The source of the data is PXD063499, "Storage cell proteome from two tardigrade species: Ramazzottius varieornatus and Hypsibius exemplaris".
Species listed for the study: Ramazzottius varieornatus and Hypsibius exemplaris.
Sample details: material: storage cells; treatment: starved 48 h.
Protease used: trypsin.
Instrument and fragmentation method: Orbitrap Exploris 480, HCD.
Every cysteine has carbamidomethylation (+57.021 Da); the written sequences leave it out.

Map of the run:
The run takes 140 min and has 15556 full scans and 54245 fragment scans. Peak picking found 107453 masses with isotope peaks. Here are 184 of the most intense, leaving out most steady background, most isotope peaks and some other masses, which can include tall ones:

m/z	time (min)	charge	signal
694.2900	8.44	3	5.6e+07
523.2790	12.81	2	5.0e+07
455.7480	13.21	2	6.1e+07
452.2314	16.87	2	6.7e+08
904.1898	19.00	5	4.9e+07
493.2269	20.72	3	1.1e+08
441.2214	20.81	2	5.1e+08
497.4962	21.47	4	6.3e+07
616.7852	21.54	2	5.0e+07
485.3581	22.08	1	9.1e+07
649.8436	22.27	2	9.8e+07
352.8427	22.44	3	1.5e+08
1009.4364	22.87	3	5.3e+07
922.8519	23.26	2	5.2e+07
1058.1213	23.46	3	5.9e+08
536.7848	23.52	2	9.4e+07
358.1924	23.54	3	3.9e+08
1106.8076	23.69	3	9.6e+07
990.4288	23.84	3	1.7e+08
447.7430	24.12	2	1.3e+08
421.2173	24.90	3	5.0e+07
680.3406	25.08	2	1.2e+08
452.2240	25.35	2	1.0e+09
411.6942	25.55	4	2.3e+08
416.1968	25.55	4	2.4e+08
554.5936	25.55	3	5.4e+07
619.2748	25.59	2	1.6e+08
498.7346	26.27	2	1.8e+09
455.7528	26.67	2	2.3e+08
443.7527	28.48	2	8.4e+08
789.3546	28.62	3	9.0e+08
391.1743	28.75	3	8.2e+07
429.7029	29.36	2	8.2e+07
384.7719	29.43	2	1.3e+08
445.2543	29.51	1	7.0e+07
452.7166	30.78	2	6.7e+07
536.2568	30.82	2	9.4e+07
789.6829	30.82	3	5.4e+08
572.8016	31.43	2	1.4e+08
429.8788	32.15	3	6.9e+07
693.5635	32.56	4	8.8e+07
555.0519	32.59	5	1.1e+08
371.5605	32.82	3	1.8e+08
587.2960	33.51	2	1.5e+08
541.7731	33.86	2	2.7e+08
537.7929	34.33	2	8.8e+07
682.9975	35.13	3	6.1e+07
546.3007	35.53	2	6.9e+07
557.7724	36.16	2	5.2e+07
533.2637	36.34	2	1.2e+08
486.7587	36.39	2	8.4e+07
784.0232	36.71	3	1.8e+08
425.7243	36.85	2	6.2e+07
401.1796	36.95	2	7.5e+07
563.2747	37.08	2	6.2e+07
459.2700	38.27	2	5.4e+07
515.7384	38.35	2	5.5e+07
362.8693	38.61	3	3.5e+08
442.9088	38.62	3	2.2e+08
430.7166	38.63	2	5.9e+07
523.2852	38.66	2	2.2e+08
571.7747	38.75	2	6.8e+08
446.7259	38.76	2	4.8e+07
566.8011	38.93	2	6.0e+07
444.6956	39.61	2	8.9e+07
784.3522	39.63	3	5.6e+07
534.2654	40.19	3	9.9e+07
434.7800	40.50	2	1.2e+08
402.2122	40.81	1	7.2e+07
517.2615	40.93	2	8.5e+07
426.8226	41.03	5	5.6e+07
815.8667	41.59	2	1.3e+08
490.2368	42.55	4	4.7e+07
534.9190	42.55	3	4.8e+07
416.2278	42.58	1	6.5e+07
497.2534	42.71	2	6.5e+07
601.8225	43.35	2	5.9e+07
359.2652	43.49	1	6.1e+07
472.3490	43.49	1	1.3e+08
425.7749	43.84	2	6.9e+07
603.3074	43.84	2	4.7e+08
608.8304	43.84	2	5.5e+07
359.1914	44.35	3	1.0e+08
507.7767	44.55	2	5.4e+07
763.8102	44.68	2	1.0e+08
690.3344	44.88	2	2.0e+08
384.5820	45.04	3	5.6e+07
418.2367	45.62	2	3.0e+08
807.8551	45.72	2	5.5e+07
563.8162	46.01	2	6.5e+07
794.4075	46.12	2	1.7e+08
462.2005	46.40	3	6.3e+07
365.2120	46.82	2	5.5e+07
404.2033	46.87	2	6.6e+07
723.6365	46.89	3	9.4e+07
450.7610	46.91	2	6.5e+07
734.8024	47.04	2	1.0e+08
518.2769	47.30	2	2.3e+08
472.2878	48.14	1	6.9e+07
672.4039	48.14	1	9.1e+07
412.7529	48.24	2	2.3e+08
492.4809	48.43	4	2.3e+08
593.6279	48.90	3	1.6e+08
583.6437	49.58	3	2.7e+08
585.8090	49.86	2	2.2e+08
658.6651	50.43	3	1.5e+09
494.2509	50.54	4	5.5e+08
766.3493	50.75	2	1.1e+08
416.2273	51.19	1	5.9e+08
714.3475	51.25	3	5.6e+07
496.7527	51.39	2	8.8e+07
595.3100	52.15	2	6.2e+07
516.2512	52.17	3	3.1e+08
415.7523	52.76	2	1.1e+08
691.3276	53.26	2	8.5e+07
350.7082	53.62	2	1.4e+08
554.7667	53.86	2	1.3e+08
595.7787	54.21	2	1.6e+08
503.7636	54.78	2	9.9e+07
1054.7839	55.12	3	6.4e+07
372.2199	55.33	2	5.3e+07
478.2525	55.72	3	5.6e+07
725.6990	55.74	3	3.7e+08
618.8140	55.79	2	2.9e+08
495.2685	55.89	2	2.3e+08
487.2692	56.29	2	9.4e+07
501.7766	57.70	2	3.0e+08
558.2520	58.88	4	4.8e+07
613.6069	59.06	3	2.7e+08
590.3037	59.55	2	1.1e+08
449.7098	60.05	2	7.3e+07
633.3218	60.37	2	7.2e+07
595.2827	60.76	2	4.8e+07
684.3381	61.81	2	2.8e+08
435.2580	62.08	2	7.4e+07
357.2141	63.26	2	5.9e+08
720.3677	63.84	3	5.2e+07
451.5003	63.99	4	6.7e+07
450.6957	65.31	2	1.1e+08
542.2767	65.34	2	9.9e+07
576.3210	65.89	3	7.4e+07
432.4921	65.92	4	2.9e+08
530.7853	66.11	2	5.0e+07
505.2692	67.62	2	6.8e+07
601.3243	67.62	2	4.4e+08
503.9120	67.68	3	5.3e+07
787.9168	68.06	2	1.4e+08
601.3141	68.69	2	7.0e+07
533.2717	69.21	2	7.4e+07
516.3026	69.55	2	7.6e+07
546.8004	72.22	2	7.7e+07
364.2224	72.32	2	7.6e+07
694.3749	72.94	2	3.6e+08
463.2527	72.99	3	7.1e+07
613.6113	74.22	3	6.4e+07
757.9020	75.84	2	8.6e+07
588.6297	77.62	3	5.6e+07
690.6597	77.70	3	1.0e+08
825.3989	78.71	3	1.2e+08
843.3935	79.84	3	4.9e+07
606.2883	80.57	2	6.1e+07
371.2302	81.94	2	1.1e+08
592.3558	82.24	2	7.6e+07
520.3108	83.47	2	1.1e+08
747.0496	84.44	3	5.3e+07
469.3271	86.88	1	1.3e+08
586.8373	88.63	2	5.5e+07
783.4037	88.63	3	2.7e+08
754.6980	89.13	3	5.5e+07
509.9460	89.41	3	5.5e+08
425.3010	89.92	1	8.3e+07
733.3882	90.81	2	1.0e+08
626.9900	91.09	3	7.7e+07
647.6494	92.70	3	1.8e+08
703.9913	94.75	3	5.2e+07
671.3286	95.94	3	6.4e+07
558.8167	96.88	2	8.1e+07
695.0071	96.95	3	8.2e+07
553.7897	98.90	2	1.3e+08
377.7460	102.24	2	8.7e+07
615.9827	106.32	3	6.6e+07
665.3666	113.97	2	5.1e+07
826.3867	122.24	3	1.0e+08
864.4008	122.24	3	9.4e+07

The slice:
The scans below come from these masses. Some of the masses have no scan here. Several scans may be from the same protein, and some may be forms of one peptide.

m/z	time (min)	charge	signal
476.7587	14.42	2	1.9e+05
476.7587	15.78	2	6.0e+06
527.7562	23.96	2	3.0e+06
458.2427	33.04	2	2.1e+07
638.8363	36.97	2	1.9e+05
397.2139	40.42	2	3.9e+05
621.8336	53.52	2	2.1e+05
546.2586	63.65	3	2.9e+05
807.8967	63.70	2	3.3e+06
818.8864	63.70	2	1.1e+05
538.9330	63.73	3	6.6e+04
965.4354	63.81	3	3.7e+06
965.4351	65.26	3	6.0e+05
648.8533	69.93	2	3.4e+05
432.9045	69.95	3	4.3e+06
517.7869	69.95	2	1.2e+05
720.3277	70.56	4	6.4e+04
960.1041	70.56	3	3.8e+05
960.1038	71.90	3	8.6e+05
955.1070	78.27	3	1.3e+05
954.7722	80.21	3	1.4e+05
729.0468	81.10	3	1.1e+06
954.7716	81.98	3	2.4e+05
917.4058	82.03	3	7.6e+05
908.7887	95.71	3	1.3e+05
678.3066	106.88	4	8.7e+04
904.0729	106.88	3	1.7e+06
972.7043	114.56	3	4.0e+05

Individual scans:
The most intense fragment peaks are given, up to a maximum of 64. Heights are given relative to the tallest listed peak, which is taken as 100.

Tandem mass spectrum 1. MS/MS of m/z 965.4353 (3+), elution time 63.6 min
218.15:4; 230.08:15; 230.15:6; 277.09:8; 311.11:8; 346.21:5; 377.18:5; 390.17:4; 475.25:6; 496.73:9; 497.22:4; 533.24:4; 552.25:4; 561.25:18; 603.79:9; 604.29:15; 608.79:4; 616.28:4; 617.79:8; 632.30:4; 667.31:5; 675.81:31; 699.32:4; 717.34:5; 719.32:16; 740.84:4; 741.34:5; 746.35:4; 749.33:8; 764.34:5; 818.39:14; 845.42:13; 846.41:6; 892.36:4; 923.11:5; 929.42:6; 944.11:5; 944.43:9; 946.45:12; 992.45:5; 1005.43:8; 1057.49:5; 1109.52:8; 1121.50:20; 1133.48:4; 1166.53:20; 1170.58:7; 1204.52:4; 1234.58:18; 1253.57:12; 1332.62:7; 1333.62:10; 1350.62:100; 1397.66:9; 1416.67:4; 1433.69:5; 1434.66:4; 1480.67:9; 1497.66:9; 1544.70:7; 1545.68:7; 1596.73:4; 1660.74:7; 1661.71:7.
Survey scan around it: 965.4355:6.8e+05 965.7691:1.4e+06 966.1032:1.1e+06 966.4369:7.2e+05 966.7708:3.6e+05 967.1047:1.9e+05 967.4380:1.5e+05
Leading candidate: KTPSNM[Dioxidation]AVMEIYM[Oxidation]PSGYQVDEEQAK (0.55); KTPSNMAVM[Dioxidation]EIYM[Oxidation]PSGYQVDEEQAK (0.35); anything else (0.10)
Same sequence; the site is what is uncertain.
Peak labels under the best match: y(2) (218.15), b(2) (230.15), internal YM[Oxidation] (311.11), y(3) (346.21), y(4) (475.25), b(9)++ (496.73), internal PSGYQ (533.24), b(10)-H2O++ (552.25), b(10)++ (561.25), y(5) (604.29), b(11)-H2O++ (608.79), b(11)++ (617.79), internal PSGYQV (632.30), y(12)++ (675.81), b(12)++ (699.32), y(6) (719.32), y(13)++ (749.33), b(13)-NH3++ (764.34), y(7) (818.39), y(8)-NH3 (929.42), y(8) (946.45), b(9) (992.45), y(9) (1109.52), b(10) (1121.50), y(10) (1166.53), b(11) (1234.58), y(11) (1253.57), y(12)-H2O (1332.62), y(12)-H2O iso1 (1333.62), y(12) (1350.62), b(12) (1397.66), y(13) (1497.66), b(13) (1544.70), y(14)-CH4SO (1596.73), y(14) (1660.74)

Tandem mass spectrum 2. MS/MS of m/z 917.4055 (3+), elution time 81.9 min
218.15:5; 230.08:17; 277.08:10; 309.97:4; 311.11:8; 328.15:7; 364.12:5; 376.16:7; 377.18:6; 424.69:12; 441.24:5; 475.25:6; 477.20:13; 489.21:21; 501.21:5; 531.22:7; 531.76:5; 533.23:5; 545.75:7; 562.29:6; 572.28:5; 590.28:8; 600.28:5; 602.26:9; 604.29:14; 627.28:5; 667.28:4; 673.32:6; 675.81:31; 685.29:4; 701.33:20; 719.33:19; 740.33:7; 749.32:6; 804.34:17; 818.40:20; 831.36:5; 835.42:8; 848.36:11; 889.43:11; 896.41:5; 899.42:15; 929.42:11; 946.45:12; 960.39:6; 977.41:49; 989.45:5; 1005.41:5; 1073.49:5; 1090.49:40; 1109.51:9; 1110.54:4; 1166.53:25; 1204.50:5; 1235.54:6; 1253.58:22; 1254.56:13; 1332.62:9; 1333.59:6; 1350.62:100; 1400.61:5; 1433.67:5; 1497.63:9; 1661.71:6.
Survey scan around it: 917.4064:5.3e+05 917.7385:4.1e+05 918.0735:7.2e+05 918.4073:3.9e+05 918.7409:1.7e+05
Leading candidate: TPSNMAVM[Oxidation]EIYM[Oxidation]PSGYQVDEEQAK (0.98)
Peak labels: y(2) (218.15), internal M[Oxidation]E (277.08), internal YM[Oxidation] (311.11), internal VM[Oxidation]E (376.16), y(4) (475.25), b(5) (531.22), internal PSGYQ (533.23), internal PSNMAV (600.28), b(6) (602.26), y(5) (604.29), y(12)++ (675.81), b(7) (701.33), y(6) (719.33), y(13)-H2O++ (740.33), y(7) (818.40), b(8) (848.36), y(8)-NH3 (929.42), y(8) (946.45), b(9)-NH3 (960.39), b(9) (977.41), b(10) (1090.49), y(9) (1109.51), y(10) (1166.53), b(11)-H2O (1235.54), y(12)-H2O (1332.62), y(12)-NH3 (1333.59), y(12) (1350.62), b(13) (1497.63)

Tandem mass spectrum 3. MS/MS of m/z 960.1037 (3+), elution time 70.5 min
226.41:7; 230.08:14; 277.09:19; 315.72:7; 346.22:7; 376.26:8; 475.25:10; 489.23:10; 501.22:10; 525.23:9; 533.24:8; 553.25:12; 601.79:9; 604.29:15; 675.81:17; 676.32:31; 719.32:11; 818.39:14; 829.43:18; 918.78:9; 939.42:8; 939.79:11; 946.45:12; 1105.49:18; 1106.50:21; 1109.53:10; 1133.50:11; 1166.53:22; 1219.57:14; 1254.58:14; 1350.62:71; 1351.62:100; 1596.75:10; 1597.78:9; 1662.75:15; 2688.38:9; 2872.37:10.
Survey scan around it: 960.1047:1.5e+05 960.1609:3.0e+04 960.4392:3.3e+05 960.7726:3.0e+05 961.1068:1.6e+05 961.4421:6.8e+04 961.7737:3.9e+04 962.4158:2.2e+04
Against scan 2, this peptide measures about 128.09 Da heavier. The peaks in common include that scan's y(5), y(6), y(7), y(8), y(9), y(10), y(12) and y(12)++. Moved by the same mass: that scan's b(7) to 829.43 (b(8) here), b(9) to 1105.49 (b(10) here).
Leading candidate: KTPSNMAVM[Oxidation]EIYM[Oxidation]PSGYQVDEEQAK (0.85); anything else (0.15)
Peak labels: y(4) (475.25), internal PSGYQ (533.24), b(10)++ (553.25), y(5) (604.29), y(12)++ (675.81), y(6) (719.32), y(7) (818.39), b(8) (829.43), y(8) (946.45), b(10) (1105.49), b(10) iso1 (1106.50), y(9) (1109.53), y(10) (1166.53), y(12) (1350.62), y(12) iso1 (1351.62)

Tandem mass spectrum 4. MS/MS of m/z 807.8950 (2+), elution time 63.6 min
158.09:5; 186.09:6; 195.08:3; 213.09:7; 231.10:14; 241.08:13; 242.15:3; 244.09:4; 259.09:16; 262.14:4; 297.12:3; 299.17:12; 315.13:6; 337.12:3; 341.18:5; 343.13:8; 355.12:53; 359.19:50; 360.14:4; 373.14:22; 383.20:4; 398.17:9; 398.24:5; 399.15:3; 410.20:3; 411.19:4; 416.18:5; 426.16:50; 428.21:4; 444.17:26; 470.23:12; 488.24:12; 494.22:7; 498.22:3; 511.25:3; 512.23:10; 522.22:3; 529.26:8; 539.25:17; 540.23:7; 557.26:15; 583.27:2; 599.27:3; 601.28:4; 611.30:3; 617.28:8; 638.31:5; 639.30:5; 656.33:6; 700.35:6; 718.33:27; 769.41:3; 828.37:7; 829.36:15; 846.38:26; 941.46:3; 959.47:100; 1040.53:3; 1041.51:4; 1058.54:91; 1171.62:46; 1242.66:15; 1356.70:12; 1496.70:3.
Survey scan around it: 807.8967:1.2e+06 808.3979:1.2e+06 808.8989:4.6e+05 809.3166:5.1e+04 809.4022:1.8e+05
Leading candidate: EENALVLQTEEPDK (0.99)
Peak labels: internal NA-CO (158.09), internal NA (186.09), internal PD (213.09), a(2) (231.10), b(2)-H2O (241.08), internal LQ (242.15), internal EN (244.09), b(2) (259.09), y(2) (262.14), internal ENA-H2O (297.12), internal NAL (299.17), internal ENA (315.13), b(3)-H2O (355.12), y(3) (359.19), internal TEE (360.14), b(3) (373.14), internal NALV (398.24), a(4) (416.18), b(4)-H2O (426.16), internal ENAL (428.21), b(4) (444.17), y(4)-H2O (470.23), y(4) (488.24), a(5) (529.26), b(5)-H2O (539.25), b(5)-NH3 (540.23), b(5) (557.26), y(5)-H2O (599.27), y(5) (617.28), b(6)-H2O (638.31), b(6)-NH3 (639.30), b(6) (656.33), y(6) (718.33), b(7) (769.41), y(7)-H2O (828.37), y(7)-NH3 (829.36), y(7) (846.38), y(8)-H2O (941.46), y(8) (959.47), y(9)-H2O (1040.53), y(9)-NH3 (1041.51), y(9) (1058.54), y(10) (1171.62), y(11) (1242.66), y(12) (1356.70)

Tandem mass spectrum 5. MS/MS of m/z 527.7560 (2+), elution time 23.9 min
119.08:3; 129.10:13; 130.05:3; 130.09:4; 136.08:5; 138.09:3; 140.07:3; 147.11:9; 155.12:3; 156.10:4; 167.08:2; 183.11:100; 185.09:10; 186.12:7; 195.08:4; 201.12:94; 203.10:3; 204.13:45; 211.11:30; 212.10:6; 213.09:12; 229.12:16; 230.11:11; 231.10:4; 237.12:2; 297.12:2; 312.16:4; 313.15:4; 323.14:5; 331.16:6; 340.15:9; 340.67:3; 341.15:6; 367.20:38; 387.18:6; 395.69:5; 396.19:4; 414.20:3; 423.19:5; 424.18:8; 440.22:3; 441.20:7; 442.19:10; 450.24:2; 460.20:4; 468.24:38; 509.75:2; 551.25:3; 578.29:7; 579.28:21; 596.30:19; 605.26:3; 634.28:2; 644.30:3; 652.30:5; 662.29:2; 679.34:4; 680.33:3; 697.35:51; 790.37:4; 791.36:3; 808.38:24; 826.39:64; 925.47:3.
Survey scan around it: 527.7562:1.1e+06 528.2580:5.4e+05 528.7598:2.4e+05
Leading candidate: EVETQTYGK (0.99)
Peak labels: y(1)-H2O (129.10), y(1)-NH3 (130.09), imm. Y (136.08), y(1) (147.11), y(2)-H2O (186.12), a(2) (201.12), internal ET-CO (203.10), y(2) (204.13), b(2)-H2O (211.11), internal TQ-H2O (212.10), internal ET-H2O (213.09), b(2) (229.12), internal TQ (230.11), internal ET (231.10), internal TQT-H2O (313.15), internal TQT (331.16), b(3)-H2O (340.15), y(6)-NH3++ (340.67), y(3) (367.20), b(4)-H2O (441.20), y(4)-H2O (450.24), internal ETQT (460.20), y(4) (468.24), y(5)-H2O (578.29), y(5)-NH3 (579.28), y(5) (596.30), y(6)-H2O (679.34), y(6)-NH3 (680.33), y(6) (697.35), y(7)-H2O (808.38), y(7) (826.39), y(8) (925.47)

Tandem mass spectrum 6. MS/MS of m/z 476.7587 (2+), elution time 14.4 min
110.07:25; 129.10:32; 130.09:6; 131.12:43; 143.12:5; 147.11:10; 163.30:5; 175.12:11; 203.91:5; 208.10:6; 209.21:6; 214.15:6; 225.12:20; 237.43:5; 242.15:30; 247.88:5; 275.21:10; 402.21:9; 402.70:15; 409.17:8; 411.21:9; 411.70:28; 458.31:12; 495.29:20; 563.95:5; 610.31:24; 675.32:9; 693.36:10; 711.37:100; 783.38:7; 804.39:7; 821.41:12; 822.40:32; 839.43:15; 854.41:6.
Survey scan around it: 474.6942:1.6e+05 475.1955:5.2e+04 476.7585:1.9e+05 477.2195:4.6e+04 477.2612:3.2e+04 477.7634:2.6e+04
Leading candidate: IQTDGYKK (0.99)
Peak labels: y(1)-H2O (129.10), y(1)-NH3 (130.09), y(1) (147.11), a(2) (214.15), b(2)-NH3 (225.12), b(2) (242.15), y(2) (275.21), y(7)-H2O++ (411.21), y(7)-NH3++ (411.70), y(4) (495.29), y(5) (610.31), y(6)-H2O (693.36), y(6) (711.37), y(7)-H2O (821.41), y(7)-NH3 (822.40), y(7) (839.43)

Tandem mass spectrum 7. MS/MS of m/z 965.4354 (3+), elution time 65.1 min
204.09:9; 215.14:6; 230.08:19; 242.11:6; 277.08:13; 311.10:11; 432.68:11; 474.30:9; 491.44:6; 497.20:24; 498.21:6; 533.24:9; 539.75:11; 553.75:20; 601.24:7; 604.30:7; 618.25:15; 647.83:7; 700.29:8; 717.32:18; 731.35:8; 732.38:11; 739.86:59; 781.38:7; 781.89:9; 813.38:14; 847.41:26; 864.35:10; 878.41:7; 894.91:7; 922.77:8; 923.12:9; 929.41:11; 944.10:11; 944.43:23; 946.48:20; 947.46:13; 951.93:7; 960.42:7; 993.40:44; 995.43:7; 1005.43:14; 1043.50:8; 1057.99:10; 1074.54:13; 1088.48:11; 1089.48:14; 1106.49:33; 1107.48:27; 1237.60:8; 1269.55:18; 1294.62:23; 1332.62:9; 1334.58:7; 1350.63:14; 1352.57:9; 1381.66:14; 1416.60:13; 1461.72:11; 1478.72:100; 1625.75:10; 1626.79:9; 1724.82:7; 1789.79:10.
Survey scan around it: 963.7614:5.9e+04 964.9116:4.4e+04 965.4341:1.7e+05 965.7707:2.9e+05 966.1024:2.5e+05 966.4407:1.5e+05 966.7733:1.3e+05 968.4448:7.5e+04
Leading candidate: TPSNMAVM[Dioxidation]EIYM[Oxidation]PSGYQVDEEQAKK (0.45); TPSNM[Dioxidation]AVMEIYM[Oxidation]PSGYQVDEEQAKK (0.35); anything else (0.20)
Same sequence; the site is what is uncertain.
Peak labels under the best match: internal PSG (242.11), internal YM[Oxidation] (311.10), y(4) (474.30), y(11)++ (647.83), y(13)-NH3++ (731.35), y(6) (732.38), y(13)++ (739.86), y(14)-CH4SO++ (781.38), y(14)++ (813.38), y(7) (847.41), b(8) (864.35), y(15)++ (894.91), prec-CH4SO+++ (944.10), prec-CH4SO+++ iso1 (944.43), y(8) (946.48), b(9) (993.40), y(9) (1074.54), b(10)-H2O (1088.48), b(10)-NH3 (1089.48), b(10) (1106.49), y(10) (1237.60), b(11) (1269.55), y(11) (1294.62), y(12) (1381.66), b(12) (1416.60), y(13) (1478.72), y(14) (1625.75), y(15)-CH4SO (1724.82)

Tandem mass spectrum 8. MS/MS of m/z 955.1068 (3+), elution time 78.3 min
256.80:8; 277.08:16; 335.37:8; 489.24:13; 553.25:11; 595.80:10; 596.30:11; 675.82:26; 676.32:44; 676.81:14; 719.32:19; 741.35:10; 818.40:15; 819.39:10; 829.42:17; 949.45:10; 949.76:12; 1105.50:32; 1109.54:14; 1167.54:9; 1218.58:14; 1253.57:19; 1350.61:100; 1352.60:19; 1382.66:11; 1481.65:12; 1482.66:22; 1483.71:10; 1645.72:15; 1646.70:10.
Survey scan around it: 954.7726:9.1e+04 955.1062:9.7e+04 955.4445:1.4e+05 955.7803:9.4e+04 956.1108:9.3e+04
Leading candidate: KTPSNMAVM[Oxidation]EIYMPSGYQVDEEQAK with an M+1 precursor (0.85); anything else (0.15)
Peak labels: internal M[Oxidation]E (277.08), internal VM[Oxidation]EI (489.24), b(10)++ (553.25), y(12)++ (675.82), y(12)++ iso1 (676.32), y(6) (719.32), y(7) (818.40), b(8) (829.42), b(10) (1105.50), b(11) (1218.58), y(11) (1253.57), y(12) (1350.61), y(13) (1481.65), y(13) iso1 (1482.66)

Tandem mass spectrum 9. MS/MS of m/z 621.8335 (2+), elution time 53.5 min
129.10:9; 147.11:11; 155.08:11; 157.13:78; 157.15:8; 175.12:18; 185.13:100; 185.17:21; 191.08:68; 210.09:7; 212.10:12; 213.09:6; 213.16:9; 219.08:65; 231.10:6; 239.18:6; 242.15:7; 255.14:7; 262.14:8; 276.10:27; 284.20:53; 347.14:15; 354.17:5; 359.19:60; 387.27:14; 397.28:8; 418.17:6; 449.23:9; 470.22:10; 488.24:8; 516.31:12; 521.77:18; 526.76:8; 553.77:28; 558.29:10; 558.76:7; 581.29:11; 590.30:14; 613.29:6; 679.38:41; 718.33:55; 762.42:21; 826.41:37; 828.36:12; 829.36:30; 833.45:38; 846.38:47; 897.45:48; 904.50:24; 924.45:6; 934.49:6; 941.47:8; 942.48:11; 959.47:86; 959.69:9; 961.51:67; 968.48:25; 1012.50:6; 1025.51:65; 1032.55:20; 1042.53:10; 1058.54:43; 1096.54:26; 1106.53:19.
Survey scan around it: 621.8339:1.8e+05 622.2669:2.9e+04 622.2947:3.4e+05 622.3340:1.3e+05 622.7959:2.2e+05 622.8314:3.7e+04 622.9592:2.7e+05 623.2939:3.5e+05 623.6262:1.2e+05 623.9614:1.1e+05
Relative to scan 4, this peptide measures about 372.12 Da lighter. Recurring here: scan 4's y(2), y(3), y(4), y(6), y(7), y(8) and y(9). Shifted by that mass: scan 4's b(5) to 185.13 (b(2) here), b(6) to 284.20 (b(3) here), b(7) to 397.28 (b(4) here).
Leading candidate: ALVLQTEEPDK (0.99)
Peak labels: y(1)-H2O (129.10), y(1) (147.11), a(2) (157.13), b(2) (185.13), internal LV-CO (185.17), internal PD (213.09), internal LV (213.16), internal TE (231.10), internal LQ (242.15), y(2) (262.14), b(3) (284.20), y(3) (359.19), b(4) (397.28), y(4)-H2O (470.22), y(4) (488.24), y(6) (718.33), y(7)-H2O (828.36), y(7)-NH3 (829.36), y(7) (846.38), y(8)-H2O (941.47), y(8) (959.47), y(9) (1058.54), b(10) (1096.54)

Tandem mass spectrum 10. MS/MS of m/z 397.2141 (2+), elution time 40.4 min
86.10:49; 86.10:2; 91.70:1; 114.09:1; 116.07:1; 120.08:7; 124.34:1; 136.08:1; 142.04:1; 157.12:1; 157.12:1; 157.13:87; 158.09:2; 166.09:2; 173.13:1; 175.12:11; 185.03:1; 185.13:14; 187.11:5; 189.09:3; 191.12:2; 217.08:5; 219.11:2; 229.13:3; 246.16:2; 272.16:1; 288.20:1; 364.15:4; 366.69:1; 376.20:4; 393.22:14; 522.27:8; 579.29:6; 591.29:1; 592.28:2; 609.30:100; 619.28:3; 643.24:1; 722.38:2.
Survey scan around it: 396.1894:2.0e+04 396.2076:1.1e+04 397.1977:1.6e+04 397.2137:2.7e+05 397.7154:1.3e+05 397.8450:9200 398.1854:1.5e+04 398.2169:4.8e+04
Leading candidate: AISEFAR (0.99)
Peak labels: imm. L/I (86.10), imm. F (120.08), a(2) (157.13), y(1)-NH3 (158.09), y(1) (175.12), b(2) (185.13), internal SE-CO (189.09), internal FA-CO (191.12), internal SE (217.08), internal FA (219.11), y(2)-NH3 (229.13), y(2) (246.16), b(3) (272.16), internal SEF (364.15), y(3)-NH3 (376.20), y(3) (393.22), y(4) (522.27), y(5)-H2O (591.29), y(5) (609.30), y(6) (722.38)

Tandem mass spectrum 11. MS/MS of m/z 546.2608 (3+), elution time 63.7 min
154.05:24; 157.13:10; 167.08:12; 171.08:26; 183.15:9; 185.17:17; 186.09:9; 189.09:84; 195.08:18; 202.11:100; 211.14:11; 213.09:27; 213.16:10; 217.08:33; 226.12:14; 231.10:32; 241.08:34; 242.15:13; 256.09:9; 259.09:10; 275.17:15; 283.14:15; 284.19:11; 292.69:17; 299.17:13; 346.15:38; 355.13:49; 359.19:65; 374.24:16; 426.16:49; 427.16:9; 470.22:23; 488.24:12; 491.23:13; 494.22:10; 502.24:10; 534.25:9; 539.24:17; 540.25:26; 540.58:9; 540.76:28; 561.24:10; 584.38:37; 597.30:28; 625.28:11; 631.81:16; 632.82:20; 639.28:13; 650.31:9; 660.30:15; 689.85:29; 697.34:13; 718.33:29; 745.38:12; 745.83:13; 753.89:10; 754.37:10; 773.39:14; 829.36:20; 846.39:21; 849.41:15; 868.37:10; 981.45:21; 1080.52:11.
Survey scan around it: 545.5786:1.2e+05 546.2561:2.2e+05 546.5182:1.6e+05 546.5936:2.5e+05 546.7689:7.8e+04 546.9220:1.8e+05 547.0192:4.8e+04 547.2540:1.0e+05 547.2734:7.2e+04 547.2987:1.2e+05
Against scan 4, this peptide measures about 21.99 Da heavier. Shared peaks include scan 4's b(2), y(3) and y(4). Moved by the same mass: that scan's y(7) to 868.37, y(8) to 981.45, y(9) to 1080.52.
Leading candidate: EENALVLQTEEPDK and a sodium ion in place of a proton (+21.982 Da), position not fixed by the fragments (0.90)
Peak labels: a(2) (231.10), b(2)-H2O (241.08), b(2) (259.09), internal NAL (299.17), b(3)-H2O (355.13), y(3) (359.19), b(4)-H2O (426.16), y(4)-H2O (470.22), y(4) (488.24), y(8)++ (491.23), internal LQTE[Cation:Na] (494.22), b(5)-H2O (539.24), prec-H2O+++ (540.25), prec-NH3+++ (540.58), y(9)++ (540.76), y(10)++ (597.30), y(11)++ (632.82), y(12)++ (689.85), y(13)++ (754.37), y(7) (868.37), y(8) (981.45), y(9) (1080.52)

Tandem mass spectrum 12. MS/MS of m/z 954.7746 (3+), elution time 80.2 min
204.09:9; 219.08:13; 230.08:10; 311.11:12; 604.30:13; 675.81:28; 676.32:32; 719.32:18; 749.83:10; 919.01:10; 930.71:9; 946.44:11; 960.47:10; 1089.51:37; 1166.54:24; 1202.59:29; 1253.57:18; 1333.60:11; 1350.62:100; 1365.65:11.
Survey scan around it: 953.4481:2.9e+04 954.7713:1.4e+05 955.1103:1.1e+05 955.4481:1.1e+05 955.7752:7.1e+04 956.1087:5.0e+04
Relative to scan 3, the neutral mass is about 15.99 Da lighter. Shared peaks include scan 3's y(5), y(6), y(8), y(10), y(12) and y(12)++. Shifted by that mass: that scan's b(10) to 1089.51.
Leading candidate: KTPSNMAVMEIYM[Oxidation]PSGYQVDEEQAK (0.90)
Peak labels: internal YM[Oxidation] (311.11), y(5) (604.30), y(12)++ (675.81), y(12)++ iso1 (676.32), y(6) (719.32), y(8) (946.44), b(9) (960.47), b(10) (1089.51), y(10) (1166.54), b(11) (1202.59), y(11) (1253.57), y(12)-NH3 (1333.60), y(12) (1350.62), b(12) (1365.65)

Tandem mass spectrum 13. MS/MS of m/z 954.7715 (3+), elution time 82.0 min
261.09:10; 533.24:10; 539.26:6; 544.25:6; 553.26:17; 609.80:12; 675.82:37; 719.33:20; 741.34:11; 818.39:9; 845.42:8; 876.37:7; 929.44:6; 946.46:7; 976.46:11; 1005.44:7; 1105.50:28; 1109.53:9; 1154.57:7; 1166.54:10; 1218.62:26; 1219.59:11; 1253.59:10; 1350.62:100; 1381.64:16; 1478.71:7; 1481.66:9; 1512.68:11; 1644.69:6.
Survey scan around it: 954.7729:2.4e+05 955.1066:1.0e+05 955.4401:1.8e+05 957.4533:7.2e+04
Same precursor as scan 12, but 2 min later. A modification may sit on another residue here, which would move the fragments between the two sites. Shared peaks include that scan's y(6), y(10), y(12) and y(12)++.
Leading candidate: KTPSNM[Oxidation]AVMEIYMPSGYQVDEEQAK (0.80); KTPSNMAVM[Oxidation]EIYMPSGYQVDEEQAK (0.05)
Same sequence; the site is what is uncertain.
Peak labels under the best match: internal ME (261.09), internal PSGYQ (533.24), b(10)-H2O++ (544.25), b(10)++ (553.26), b(11)++ (609.80), y(12)++ (675.82), y(6) (719.33), y(13)++ (741.34), y(7) (818.39), b(8) (845.42), y(8) (946.46), b(9) (976.46), b(10) (1105.50), y(9) (1109.53), y(10) (1166.54), y(12) (1350.62), b(12) (1381.64), y(13) (1481.66), b(13) (1512.68), y(14) (1644.69)

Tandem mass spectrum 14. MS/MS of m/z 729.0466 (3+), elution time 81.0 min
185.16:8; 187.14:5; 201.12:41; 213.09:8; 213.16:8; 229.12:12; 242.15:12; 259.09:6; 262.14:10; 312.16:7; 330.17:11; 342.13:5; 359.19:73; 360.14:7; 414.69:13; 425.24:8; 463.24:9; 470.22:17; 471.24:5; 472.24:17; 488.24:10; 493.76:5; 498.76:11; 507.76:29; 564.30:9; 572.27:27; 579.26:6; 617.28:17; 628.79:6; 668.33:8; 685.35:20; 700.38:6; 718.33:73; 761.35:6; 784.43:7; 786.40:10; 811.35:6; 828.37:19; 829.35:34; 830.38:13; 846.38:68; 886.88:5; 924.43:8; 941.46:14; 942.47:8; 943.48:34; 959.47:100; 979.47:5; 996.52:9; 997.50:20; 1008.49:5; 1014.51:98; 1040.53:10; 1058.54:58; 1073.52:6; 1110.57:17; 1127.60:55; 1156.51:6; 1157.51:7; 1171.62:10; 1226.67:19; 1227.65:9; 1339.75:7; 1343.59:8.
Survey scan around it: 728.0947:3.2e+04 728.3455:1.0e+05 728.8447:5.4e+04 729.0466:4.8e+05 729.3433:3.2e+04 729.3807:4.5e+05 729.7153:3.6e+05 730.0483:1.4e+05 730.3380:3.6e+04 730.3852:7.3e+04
Compared with scan 4, this peptide measures about 570.34 Da heavier. Shared peaks include that scan's y(3), y(4), y(5), y(6), y(7), y(8), y(9) and y(10). Moved by the same mass: that scan's b(3) to 943.48 (b(8) here), b(4) to 1014.51 (b(9) here), b(5) to 1127.60 (b(10) here), b(6) to 1226.67 (b(11) here), b(7) to 1339.75 (b(12) here).
Leading candidate: DLTIKEENALVLQTEEPDK (0.99)
Peak labels: internal LV-CO (185.16), a(2) (201.12), internal PD (213.09), internal LV (213.16), b(2) (229.12), internal LQ (242.15), internal EE (259.09), y(2) (262.14), b(3)-H2O (312.16), b(3) (330.17), internal EPD (342.13), y(3) (359.19), internal TEE (360.14), y(7)-H2O++ (414.69), b(4)-H2O (425.24), b(8)-H2O++ (463.24), y(4)-H2O (470.22), y(8)-H2O++ (471.24), b(8)++ (472.24), y(4) (488.24), b(9)-H2O++ (498.76), b(9)++ (507.76), b(10)++ (564.30), y(5) (617.28), b(6) (700.38), y(6) (718.33), y(7)-H2O (828.37), y(7)-NH3 (829.35), y(7) (846.38), y(8)-H2O (941.46), b(8) (943.48), y(8) (959.47), b(9) (1014.51), y(9)-H2O (1040.53), y(9) (1058.54), b(10)-NH3 (1110.57), b(10) (1127.60), y(10) (1171.62), b(11) (1226.67), b(12) (1339.75)

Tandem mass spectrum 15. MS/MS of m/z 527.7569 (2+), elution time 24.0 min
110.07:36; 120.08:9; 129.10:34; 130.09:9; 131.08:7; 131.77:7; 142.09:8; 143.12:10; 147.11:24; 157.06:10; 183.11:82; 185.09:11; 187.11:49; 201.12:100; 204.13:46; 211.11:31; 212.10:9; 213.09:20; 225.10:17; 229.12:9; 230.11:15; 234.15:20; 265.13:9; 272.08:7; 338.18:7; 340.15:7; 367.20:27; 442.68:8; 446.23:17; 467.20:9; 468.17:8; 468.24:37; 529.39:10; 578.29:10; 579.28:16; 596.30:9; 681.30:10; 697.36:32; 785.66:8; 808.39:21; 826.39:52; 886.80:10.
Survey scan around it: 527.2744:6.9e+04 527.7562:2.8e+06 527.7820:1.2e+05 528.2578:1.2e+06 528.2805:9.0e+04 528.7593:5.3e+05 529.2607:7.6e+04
The same precursor as scan 5 and at about the same time. Recurring here: scan 5's b(2), y(1), y(2), y(3), y(4), y(5), y(6) and y(7).
Leading candidate: EVETQTYGK (0.99)
Peak labels: y(1)-H2O (129.10), y(1)-NH3 (130.09), y(1) (147.11), y(2)-NH3 (187.11), a(2) (201.12), y(2) (204.13), b(2)-H2O (211.11), internal TQ-H2O (212.10), b(2) (229.12), internal TQ (230.11), b(3)-H2O (340.15), y(3) (367.20), y(4) (468.24), y(5)-H2O (578.29), y(5)-NH3 (579.28), y(5) (596.30), y(6) (697.36), y(7)-H2O (808.39), y(7) (826.39)

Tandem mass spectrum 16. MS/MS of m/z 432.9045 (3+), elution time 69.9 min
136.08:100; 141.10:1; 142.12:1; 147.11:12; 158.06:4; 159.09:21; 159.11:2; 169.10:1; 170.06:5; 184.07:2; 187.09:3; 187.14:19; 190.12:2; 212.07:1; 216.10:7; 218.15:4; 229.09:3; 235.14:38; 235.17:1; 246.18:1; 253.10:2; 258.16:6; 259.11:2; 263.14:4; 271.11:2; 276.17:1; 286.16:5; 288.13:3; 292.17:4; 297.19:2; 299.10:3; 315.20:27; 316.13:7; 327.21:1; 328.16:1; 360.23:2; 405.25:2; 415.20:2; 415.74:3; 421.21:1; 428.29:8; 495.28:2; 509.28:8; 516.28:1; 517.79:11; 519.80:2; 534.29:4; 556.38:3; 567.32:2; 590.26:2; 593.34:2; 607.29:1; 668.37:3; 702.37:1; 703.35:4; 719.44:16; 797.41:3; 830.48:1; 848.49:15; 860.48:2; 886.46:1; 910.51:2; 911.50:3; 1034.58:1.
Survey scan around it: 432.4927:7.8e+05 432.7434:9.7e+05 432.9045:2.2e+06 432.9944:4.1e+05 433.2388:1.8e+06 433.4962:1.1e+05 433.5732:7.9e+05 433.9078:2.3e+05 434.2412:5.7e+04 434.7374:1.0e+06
Leading candidate: YVWEYKLPAK (0.99)
Peak labels: imm. Y (136.08), internal PA-CO (141.10), y(1) (147.11), imm. W (159.09), internal PA (169.10), y(2) (218.15), a(2) (235.14), internal VW-CO (258.16), b(2) (263.14), internal VW (286.16), internal WE-CO (288.13), internal YK (292.17), y(3)-H2O (297.19), y(3) (315.20), internal WE (316.13), y(6)++ (360.23), internal YKL (405.25), internal VWE (415.20), y(7)-H2O++ (415.74), internal EYK (421.21), y(4) (428.29), y(8)-NH3++ (509.28), y(8)++ (517.79), internal EYKL (534.29), y(5) (556.38), y(9)++ (567.32), internal WEYK (607.29), y(6) (719.44), y(7)-H2O (830.48), y(7) (848.49), y(8) (1034.58)

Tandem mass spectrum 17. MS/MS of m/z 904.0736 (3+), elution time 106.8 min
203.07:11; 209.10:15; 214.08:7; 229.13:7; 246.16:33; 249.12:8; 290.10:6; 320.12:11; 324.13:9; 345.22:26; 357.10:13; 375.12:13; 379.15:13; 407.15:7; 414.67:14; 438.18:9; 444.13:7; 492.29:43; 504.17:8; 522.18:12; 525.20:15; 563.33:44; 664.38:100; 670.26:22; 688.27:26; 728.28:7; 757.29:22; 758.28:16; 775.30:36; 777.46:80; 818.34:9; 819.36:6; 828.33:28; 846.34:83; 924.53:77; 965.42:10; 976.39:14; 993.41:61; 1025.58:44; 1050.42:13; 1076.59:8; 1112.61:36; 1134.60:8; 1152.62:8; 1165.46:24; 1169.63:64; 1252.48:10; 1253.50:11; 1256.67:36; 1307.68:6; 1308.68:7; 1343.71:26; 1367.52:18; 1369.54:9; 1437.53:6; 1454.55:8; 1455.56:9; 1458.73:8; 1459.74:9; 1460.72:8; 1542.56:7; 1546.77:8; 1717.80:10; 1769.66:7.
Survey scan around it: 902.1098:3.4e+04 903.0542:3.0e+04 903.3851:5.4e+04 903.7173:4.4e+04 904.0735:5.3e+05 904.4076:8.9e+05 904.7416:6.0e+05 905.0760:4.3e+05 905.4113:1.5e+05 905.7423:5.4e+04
Leading candidate: HADNSYSAFGDSDSSGSTFLTAFVAR (0.99)
Peak labels: internal DS (203.07), b(2) (209.10), y(2)-NH3 (229.13), y(2) (246.16), internal TF (249.12), internal SDS (290.10), internal FGD (320.12), b(3) (324.13), y(3) (345.22), internal GDSD (375.12), b(7)-H2O++ (379.15), b(8)-H2O++ (414.67), b(4) (438.18), y(4) (492.29), b(5) (525.20), y(5) (563.33), y(6) (664.38), b(6)-H2O (670.26), b(6) (688.27), b(7)-H2O (757.29), b(7)-NH3 (758.28), b(7) (775.30), y(7) (777.46), a(8) (818.34), b(8)-H2O (828.33), b(8) (846.34), y(8) (924.53), a(9) (965.42), b(9)-NH3 (976.39), b(9) (993.41), y(9) (1025.58), b(10) (1050.42), y(10) (1112.61), y(11)-NH3 (1152.62), b(11) (1165.46), y(11) (1169.63), b(12) (1252.48), y(12) (1256.67), y(13) (1343.71), b(13) (1367.52), b(14)-NH3 (1437.53), b(14) (1454.55), b(14) iso1 (1455.56), y(14) (1458.73), y(14) iso1 (1459.74), y(17) (1717.80), b(18)-NH3 (1769.66)

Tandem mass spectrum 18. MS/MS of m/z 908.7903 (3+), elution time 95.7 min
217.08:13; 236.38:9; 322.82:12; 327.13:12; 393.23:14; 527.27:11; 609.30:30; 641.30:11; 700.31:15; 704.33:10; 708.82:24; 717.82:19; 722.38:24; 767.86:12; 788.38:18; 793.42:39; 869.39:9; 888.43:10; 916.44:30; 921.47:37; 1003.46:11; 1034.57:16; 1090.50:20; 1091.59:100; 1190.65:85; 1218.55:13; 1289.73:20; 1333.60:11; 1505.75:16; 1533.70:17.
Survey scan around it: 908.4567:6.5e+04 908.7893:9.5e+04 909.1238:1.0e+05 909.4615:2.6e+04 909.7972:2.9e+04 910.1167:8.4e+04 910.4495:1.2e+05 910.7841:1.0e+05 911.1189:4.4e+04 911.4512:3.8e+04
Leading candidate: RNQQGGFQSSQDTVVGLQAISEFAR with an M+1 precursor (0.99)
Peak labels: internal DT (217.08), y(3) (393.23), b(4) (527.27), y(5) (609.30), b(6) (641.30), b(13)-H2O++ (708.82), b(13)++ (717.82), y(6) (722.38), b(7) (788.38), y(7) (793.42), b(8) (916.44), y(8) (921.47), b(9) (1003.46), y(9) (1034.57), b(10) (1090.50), y(10) (1091.59), y(11) (1190.65), b(11) (1218.55), y(12) (1289.73), b(12) (1333.60), b(14) (1533.70)

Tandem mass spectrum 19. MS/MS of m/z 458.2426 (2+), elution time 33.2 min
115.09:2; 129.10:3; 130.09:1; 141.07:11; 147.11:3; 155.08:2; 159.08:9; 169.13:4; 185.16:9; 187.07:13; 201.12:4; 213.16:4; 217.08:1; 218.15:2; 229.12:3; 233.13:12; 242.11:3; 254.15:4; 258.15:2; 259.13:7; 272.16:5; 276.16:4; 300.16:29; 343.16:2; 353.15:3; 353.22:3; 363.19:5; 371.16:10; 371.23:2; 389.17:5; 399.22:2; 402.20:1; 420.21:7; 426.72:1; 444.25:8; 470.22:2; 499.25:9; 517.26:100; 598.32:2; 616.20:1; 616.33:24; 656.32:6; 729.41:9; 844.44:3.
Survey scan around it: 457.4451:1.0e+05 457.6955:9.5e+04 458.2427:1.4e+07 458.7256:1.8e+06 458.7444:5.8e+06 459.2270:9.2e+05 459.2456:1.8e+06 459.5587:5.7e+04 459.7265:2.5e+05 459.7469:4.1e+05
Leading candidate: ADIVPGSEK (0.99)
Peak labels: y(1)-H2O (129.10), y(1)-NH3 (130.09), y(1) (147.11), internal PG (155.08), a(2) (159.08), internal IV-CO (185.16), b(2) (187.07), internal DI-CO (201.12), internal IV (213.16), internal SE (217.08), internal DI (229.12), internal PGS (242.11), internal VPG (254.15), y(2)-H2O (258.15), y(5)++ (259.13), a(3) (272.16), y(2) (276.16), b(3) (300.16), y(3) (363.19), internal PGSE (371.16), a(4) (371.23), b(4) (399.22), y(4)-H2O (402.20), y(4) (420.21), y(5)-H2O (499.25), y(5) (517.26), y(6)-H2O (598.32), y(6) (616.33), y(7) (729.41), y(8) (844.44)

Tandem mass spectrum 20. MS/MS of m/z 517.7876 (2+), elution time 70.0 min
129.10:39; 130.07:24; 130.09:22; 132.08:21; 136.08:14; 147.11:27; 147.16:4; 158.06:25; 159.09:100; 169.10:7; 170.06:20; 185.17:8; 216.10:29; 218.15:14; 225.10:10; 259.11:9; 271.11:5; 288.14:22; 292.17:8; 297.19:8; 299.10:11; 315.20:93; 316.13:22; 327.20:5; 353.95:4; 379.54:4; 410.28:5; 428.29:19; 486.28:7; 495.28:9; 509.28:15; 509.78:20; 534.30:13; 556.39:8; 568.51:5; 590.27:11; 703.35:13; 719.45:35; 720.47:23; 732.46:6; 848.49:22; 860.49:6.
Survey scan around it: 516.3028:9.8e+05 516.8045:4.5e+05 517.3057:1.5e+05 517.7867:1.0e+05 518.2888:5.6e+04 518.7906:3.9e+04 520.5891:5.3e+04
Relative to scan 16, this peptide measures about 262.13 Da lighter. The two peak together, so the shorter may have broken off the longer in the ion source. Shared peaks include that scan's y(1), y(2), y(3), y(4), y(5), y(6) and y(7).
Leading candidate: WEYKLPAK (0.99)
Peak labels: y(1)-H2O (129.10), y(1)-NH3 (130.09), imm. Y (136.08), y(1) (147.11), imm. W (159.09), internal PA (169.10), y(2) (218.15), a(2) (288.14), internal YK (292.17), y(3)-H2O (297.19), y(3) (315.20), b(2) (316.13), y(4) (428.29), prec-NH3++ (509.28), internal EYKL (534.30), y(5) (556.39), b(4)-NH3 (590.27), b(5)-NH3 (703.35), y(6) (719.45), y(7) (848.49)

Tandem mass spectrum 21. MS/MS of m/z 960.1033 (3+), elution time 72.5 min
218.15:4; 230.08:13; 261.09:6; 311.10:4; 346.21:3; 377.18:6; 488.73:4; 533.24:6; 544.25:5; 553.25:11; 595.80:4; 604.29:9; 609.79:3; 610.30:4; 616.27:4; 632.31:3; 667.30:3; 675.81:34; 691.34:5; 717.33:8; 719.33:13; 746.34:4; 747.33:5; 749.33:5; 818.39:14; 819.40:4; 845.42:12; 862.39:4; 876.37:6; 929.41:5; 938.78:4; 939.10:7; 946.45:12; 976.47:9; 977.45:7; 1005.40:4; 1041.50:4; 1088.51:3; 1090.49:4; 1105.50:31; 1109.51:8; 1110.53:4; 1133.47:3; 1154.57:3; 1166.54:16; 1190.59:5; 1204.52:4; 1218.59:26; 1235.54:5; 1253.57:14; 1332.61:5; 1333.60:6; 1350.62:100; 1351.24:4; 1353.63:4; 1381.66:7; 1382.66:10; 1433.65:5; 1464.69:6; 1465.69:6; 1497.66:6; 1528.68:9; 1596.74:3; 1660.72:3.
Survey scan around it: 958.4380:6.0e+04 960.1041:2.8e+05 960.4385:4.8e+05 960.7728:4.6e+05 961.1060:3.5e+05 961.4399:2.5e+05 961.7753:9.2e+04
The same precursor as scan 3, but 2 min later. A modification may sit on another residue here, which would move the fragments between the two sites. The peaks in common include that scan's y(5), y(6), y(7), y(8), y(9), y(10), y(12) and y(12)++.
Leading candidate: KTPSNM[Oxidation]AVMEIYM[Oxidation]PSGYQVDEEQAK (0.99)
Peak labels: y(2) (218.15), internal ME (261.09), internal YM[Oxidation] (311.10), y(3) (346.21), b(9)++ (488.73), internal PSGYQ (533.24), b(10)-H2O++ (544.25), b(10)++ (553.25), y(5) (604.29), b(11)++ (609.79), b(11)++ iso1 (610.30), internal PSNM[Oxidation]AV (616.27), internal PSGYQV (632.31), y(12)-NH3++ (667.30), y(12)++ (675.81), b(12)++ (691.34), y(13)-CH4SO++ (717.33), y(6) (719.33), b(7) (746.34), y(13)++ (749.33), y(7) (818.39), b(8) (845.42), y(8)-NH3 (929.41), y(8) (946.45), b(9) (976.47), b(10) (1105.50), y(9) (1109.51), y(10) (1166.54), a(11) (1190.59), b(11) (1218.59), y(11)-H2O (1235.54), y(11) (1253.57), y(12)-H2O (1332.61), y(12)-NH3 (1333.60), y(12) (1350.62), b(12) (1381.66), b(12) iso1 (1382.66), y(13)-CH4SO (1433.65), b(13)-CH4SO (1464.69), b(13)-CH4SO iso1 (1465.69), y(13) (1497.66), b(13) (1528.68), y(14) (1660.72)

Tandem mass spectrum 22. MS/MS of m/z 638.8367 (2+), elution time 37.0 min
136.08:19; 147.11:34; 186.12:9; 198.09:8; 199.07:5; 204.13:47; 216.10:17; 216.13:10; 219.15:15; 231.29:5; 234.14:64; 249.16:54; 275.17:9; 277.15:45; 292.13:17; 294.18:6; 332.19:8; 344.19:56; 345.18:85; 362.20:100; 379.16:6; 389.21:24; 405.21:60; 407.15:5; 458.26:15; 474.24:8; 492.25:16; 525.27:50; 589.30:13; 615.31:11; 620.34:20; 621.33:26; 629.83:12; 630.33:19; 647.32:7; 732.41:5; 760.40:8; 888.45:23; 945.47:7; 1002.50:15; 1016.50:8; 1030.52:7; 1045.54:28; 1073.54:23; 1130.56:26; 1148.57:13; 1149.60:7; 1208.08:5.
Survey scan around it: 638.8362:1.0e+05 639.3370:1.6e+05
Leading candidate: VFDRELQGGAGK (0.99)
Peak labels: y(1) (147.11), y(2)-H2O (186.12), y(2) (204.13), a(2) (219.15), y(3) (275.17), y(4) (332.19), y(5) (389.21), y(9)++ (458.26), y(11)++ (589.30), prec-H2O++ (629.83), prec-NH3++ (630.33), b(5) (647.32), b(6) (760.40), b(7) (888.45), b(8) (945.47), b(9) (1002.50), y(10) (1030.52), a(10) (1045.54), b(10) (1073.54), b(11) (1130.56)

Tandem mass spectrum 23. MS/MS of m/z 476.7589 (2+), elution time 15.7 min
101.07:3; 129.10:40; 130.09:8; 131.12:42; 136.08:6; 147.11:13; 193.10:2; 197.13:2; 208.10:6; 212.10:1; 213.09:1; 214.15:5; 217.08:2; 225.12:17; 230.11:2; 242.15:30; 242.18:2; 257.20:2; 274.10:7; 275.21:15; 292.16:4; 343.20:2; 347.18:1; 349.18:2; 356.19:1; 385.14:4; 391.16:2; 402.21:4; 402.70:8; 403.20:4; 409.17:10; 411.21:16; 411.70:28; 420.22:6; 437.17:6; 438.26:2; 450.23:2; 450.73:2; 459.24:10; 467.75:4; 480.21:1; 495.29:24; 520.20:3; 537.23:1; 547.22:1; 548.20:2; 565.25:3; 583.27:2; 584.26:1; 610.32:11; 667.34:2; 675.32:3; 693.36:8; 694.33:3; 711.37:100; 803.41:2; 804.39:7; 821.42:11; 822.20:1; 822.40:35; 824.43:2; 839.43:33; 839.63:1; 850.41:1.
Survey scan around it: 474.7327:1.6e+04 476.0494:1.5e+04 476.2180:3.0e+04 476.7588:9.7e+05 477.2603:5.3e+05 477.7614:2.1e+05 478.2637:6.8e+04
Same precursor as scan 6. Recurring here: that scan's b(2), y(1), y(2), y(4), y(5), y(6) and y(7).
Leading candidate: IQTDGYKK (0.99)
Peak labels: imm. Q (101.07), y(1)-H2O (129.10), y(1)-NH3 (130.09), imm. Y (136.08), y(1) (147.11), internal QT-H2O (212.10), a(2) (214.15), internal TD (217.08), b(2)-NH3 (225.12), internal QT (230.11), b(2) (242.15), y(2)-H2O (257.20), internal TDG (274.10), y(2) (275.21), internal YK (292.16), b(3) (343.20), y(6)-H2O++ (347.18), internal GYK (349.18), y(6)++ (356.19), y(7)-H2O++ (411.21), y(7)-NH3++ (411.70), y(7)++ (420.22), internal TDGY (437.17), prec-H2O++ (467.75), y(4) (495.29), y(5) (610.32), y(6)-H2O (693.36), y(6) (711.37), y(7)-H2O (821.42), y(7)-NH3 (822.40), y(7) (839.43)

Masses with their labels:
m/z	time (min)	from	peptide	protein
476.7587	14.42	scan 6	IQTDGYKK	TEP1-F (A0A1D1VMF5)
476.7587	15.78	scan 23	IQTDGYKK	TEP1-F (A0A1D1VMF5)
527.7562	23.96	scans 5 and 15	EVETQTYGK	TEP1-F (A0A1D1VMF5)
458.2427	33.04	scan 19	ADIVPGSEK	TEP1-F (A0A1D1VMF5)
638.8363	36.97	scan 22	VFDRELQGGAGK	TEP1-F (A0A1D1VMF5)
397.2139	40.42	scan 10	AISEFAR	TEP1-F (A0A1D1VMF5)
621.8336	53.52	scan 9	ALVLQTEEPDK	TEP1-F (A0A1D1VMF5)
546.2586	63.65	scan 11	EENALVLQTEEPDK and a sodium ion in place of a proton (+21.982 Da), position not fixed by the fragments	TEP1-F (A0A1D1VMF5)
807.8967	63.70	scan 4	EENALVLQTEEPDK	TEP1-F (A0A1D1VMF5)
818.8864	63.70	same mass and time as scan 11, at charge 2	EENALVLQTEEPDK with a sodium ion in place of a proton (+21.982 Da) (unlocalised)	TEP1-F (A0A1D1VMF5)
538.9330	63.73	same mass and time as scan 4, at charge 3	EENALVLQTEEPDK	TEP1-F (A0A1D1VMF5)
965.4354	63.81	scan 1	KTPSNM[Dioxidation]AVMEIYM[Oxidation]PSGYQVDEEQAK (site uncertain)	TEP1-F (A0A1D1VMF5)
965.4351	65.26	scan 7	TPSNMAVM[Dioxidation]EIYM[Oxidation]PSGYQVDEEQAKK (site uncertain)	TEP1-F (A0A1D1VMF5)
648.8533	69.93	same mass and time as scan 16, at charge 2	YVWEYKLPAK	TEP1-F (A0A1D1VMF5)
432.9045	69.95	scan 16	YVWEYKLPAK	TEP1-F (A0A1D1VMF5)
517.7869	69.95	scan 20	WEYKLPAK	TEP1-F (A0A1D1VMF5)
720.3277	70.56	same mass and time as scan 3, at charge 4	KTPSNMAVM[Oxidation]EIYM[Oxidation]PSGYQVDEEQAK	TEP1-F (A0A1D1VMF5)
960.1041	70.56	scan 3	KTPSNMAVM[Oxidation]EIYM[Oxidation]PSGYQVDEEQAK	TEP1-F (A0A1D1VMF5)
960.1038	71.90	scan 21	KTPSNM[Oxidation]AVMEIYM[Oxidation]PSGYQVDEEQAK	TEP1-F (A0A1D1VMF5)
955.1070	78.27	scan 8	KTPSNMAVM[Oxidation]EIYMPSGYQVDEEQAK with an M+1 precursor	TEP1-F (A0A1D1VMF5)
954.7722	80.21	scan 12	KTPSNMAVMEIYM[Oxidation]PSGYQVDEEQAK	TEP1-F (A0A1D1VMF5)
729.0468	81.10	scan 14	DLTIKEENALVLQTEEPDK	TEP1-F (A0A1D1VMF5)
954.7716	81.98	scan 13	KTPSNM[Oxidation]AVMEIYMPSGYQVDEEQAK (site uncertain)	TEP1-F (A0A1D1VMF5)
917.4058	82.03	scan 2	TPSNMAVM[Oxidation]EIYM[Oxidation]PSGYQVDEEQAK	TEP1-F (A0A1D1VMF5)
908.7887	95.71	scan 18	RNQQGGFQSSQDTVVGLQAISEFAR with an M+1 precursor	TEP1-F (A0A1D1VMF5)
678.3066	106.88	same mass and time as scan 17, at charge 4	HADNSYSAFGDSDSSGSTFLTAFVAR	TEP1-F (A0A1D1VMF5)
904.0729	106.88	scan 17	HADNSYSAFGDSDSSGSTFLTAFVAR	TEP1-F (A0A1D1VMF5)
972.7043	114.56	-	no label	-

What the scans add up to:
- Scans 1, 2, 3, 4, 5, 6, 7, 8, 9, 10, 11, 12, 13, 14, 15, 16, 17, 18, 19, 20, 21, 22 and 23: 15 peptides of TEP1-F (RvY_13322, A0A1D1VMF5). These scans cover residues 975-983, 1058-1083, 1122-1133, 1219-1237, 1269-1293, 1306-1332 and 1390-1415 of its 1512 residues.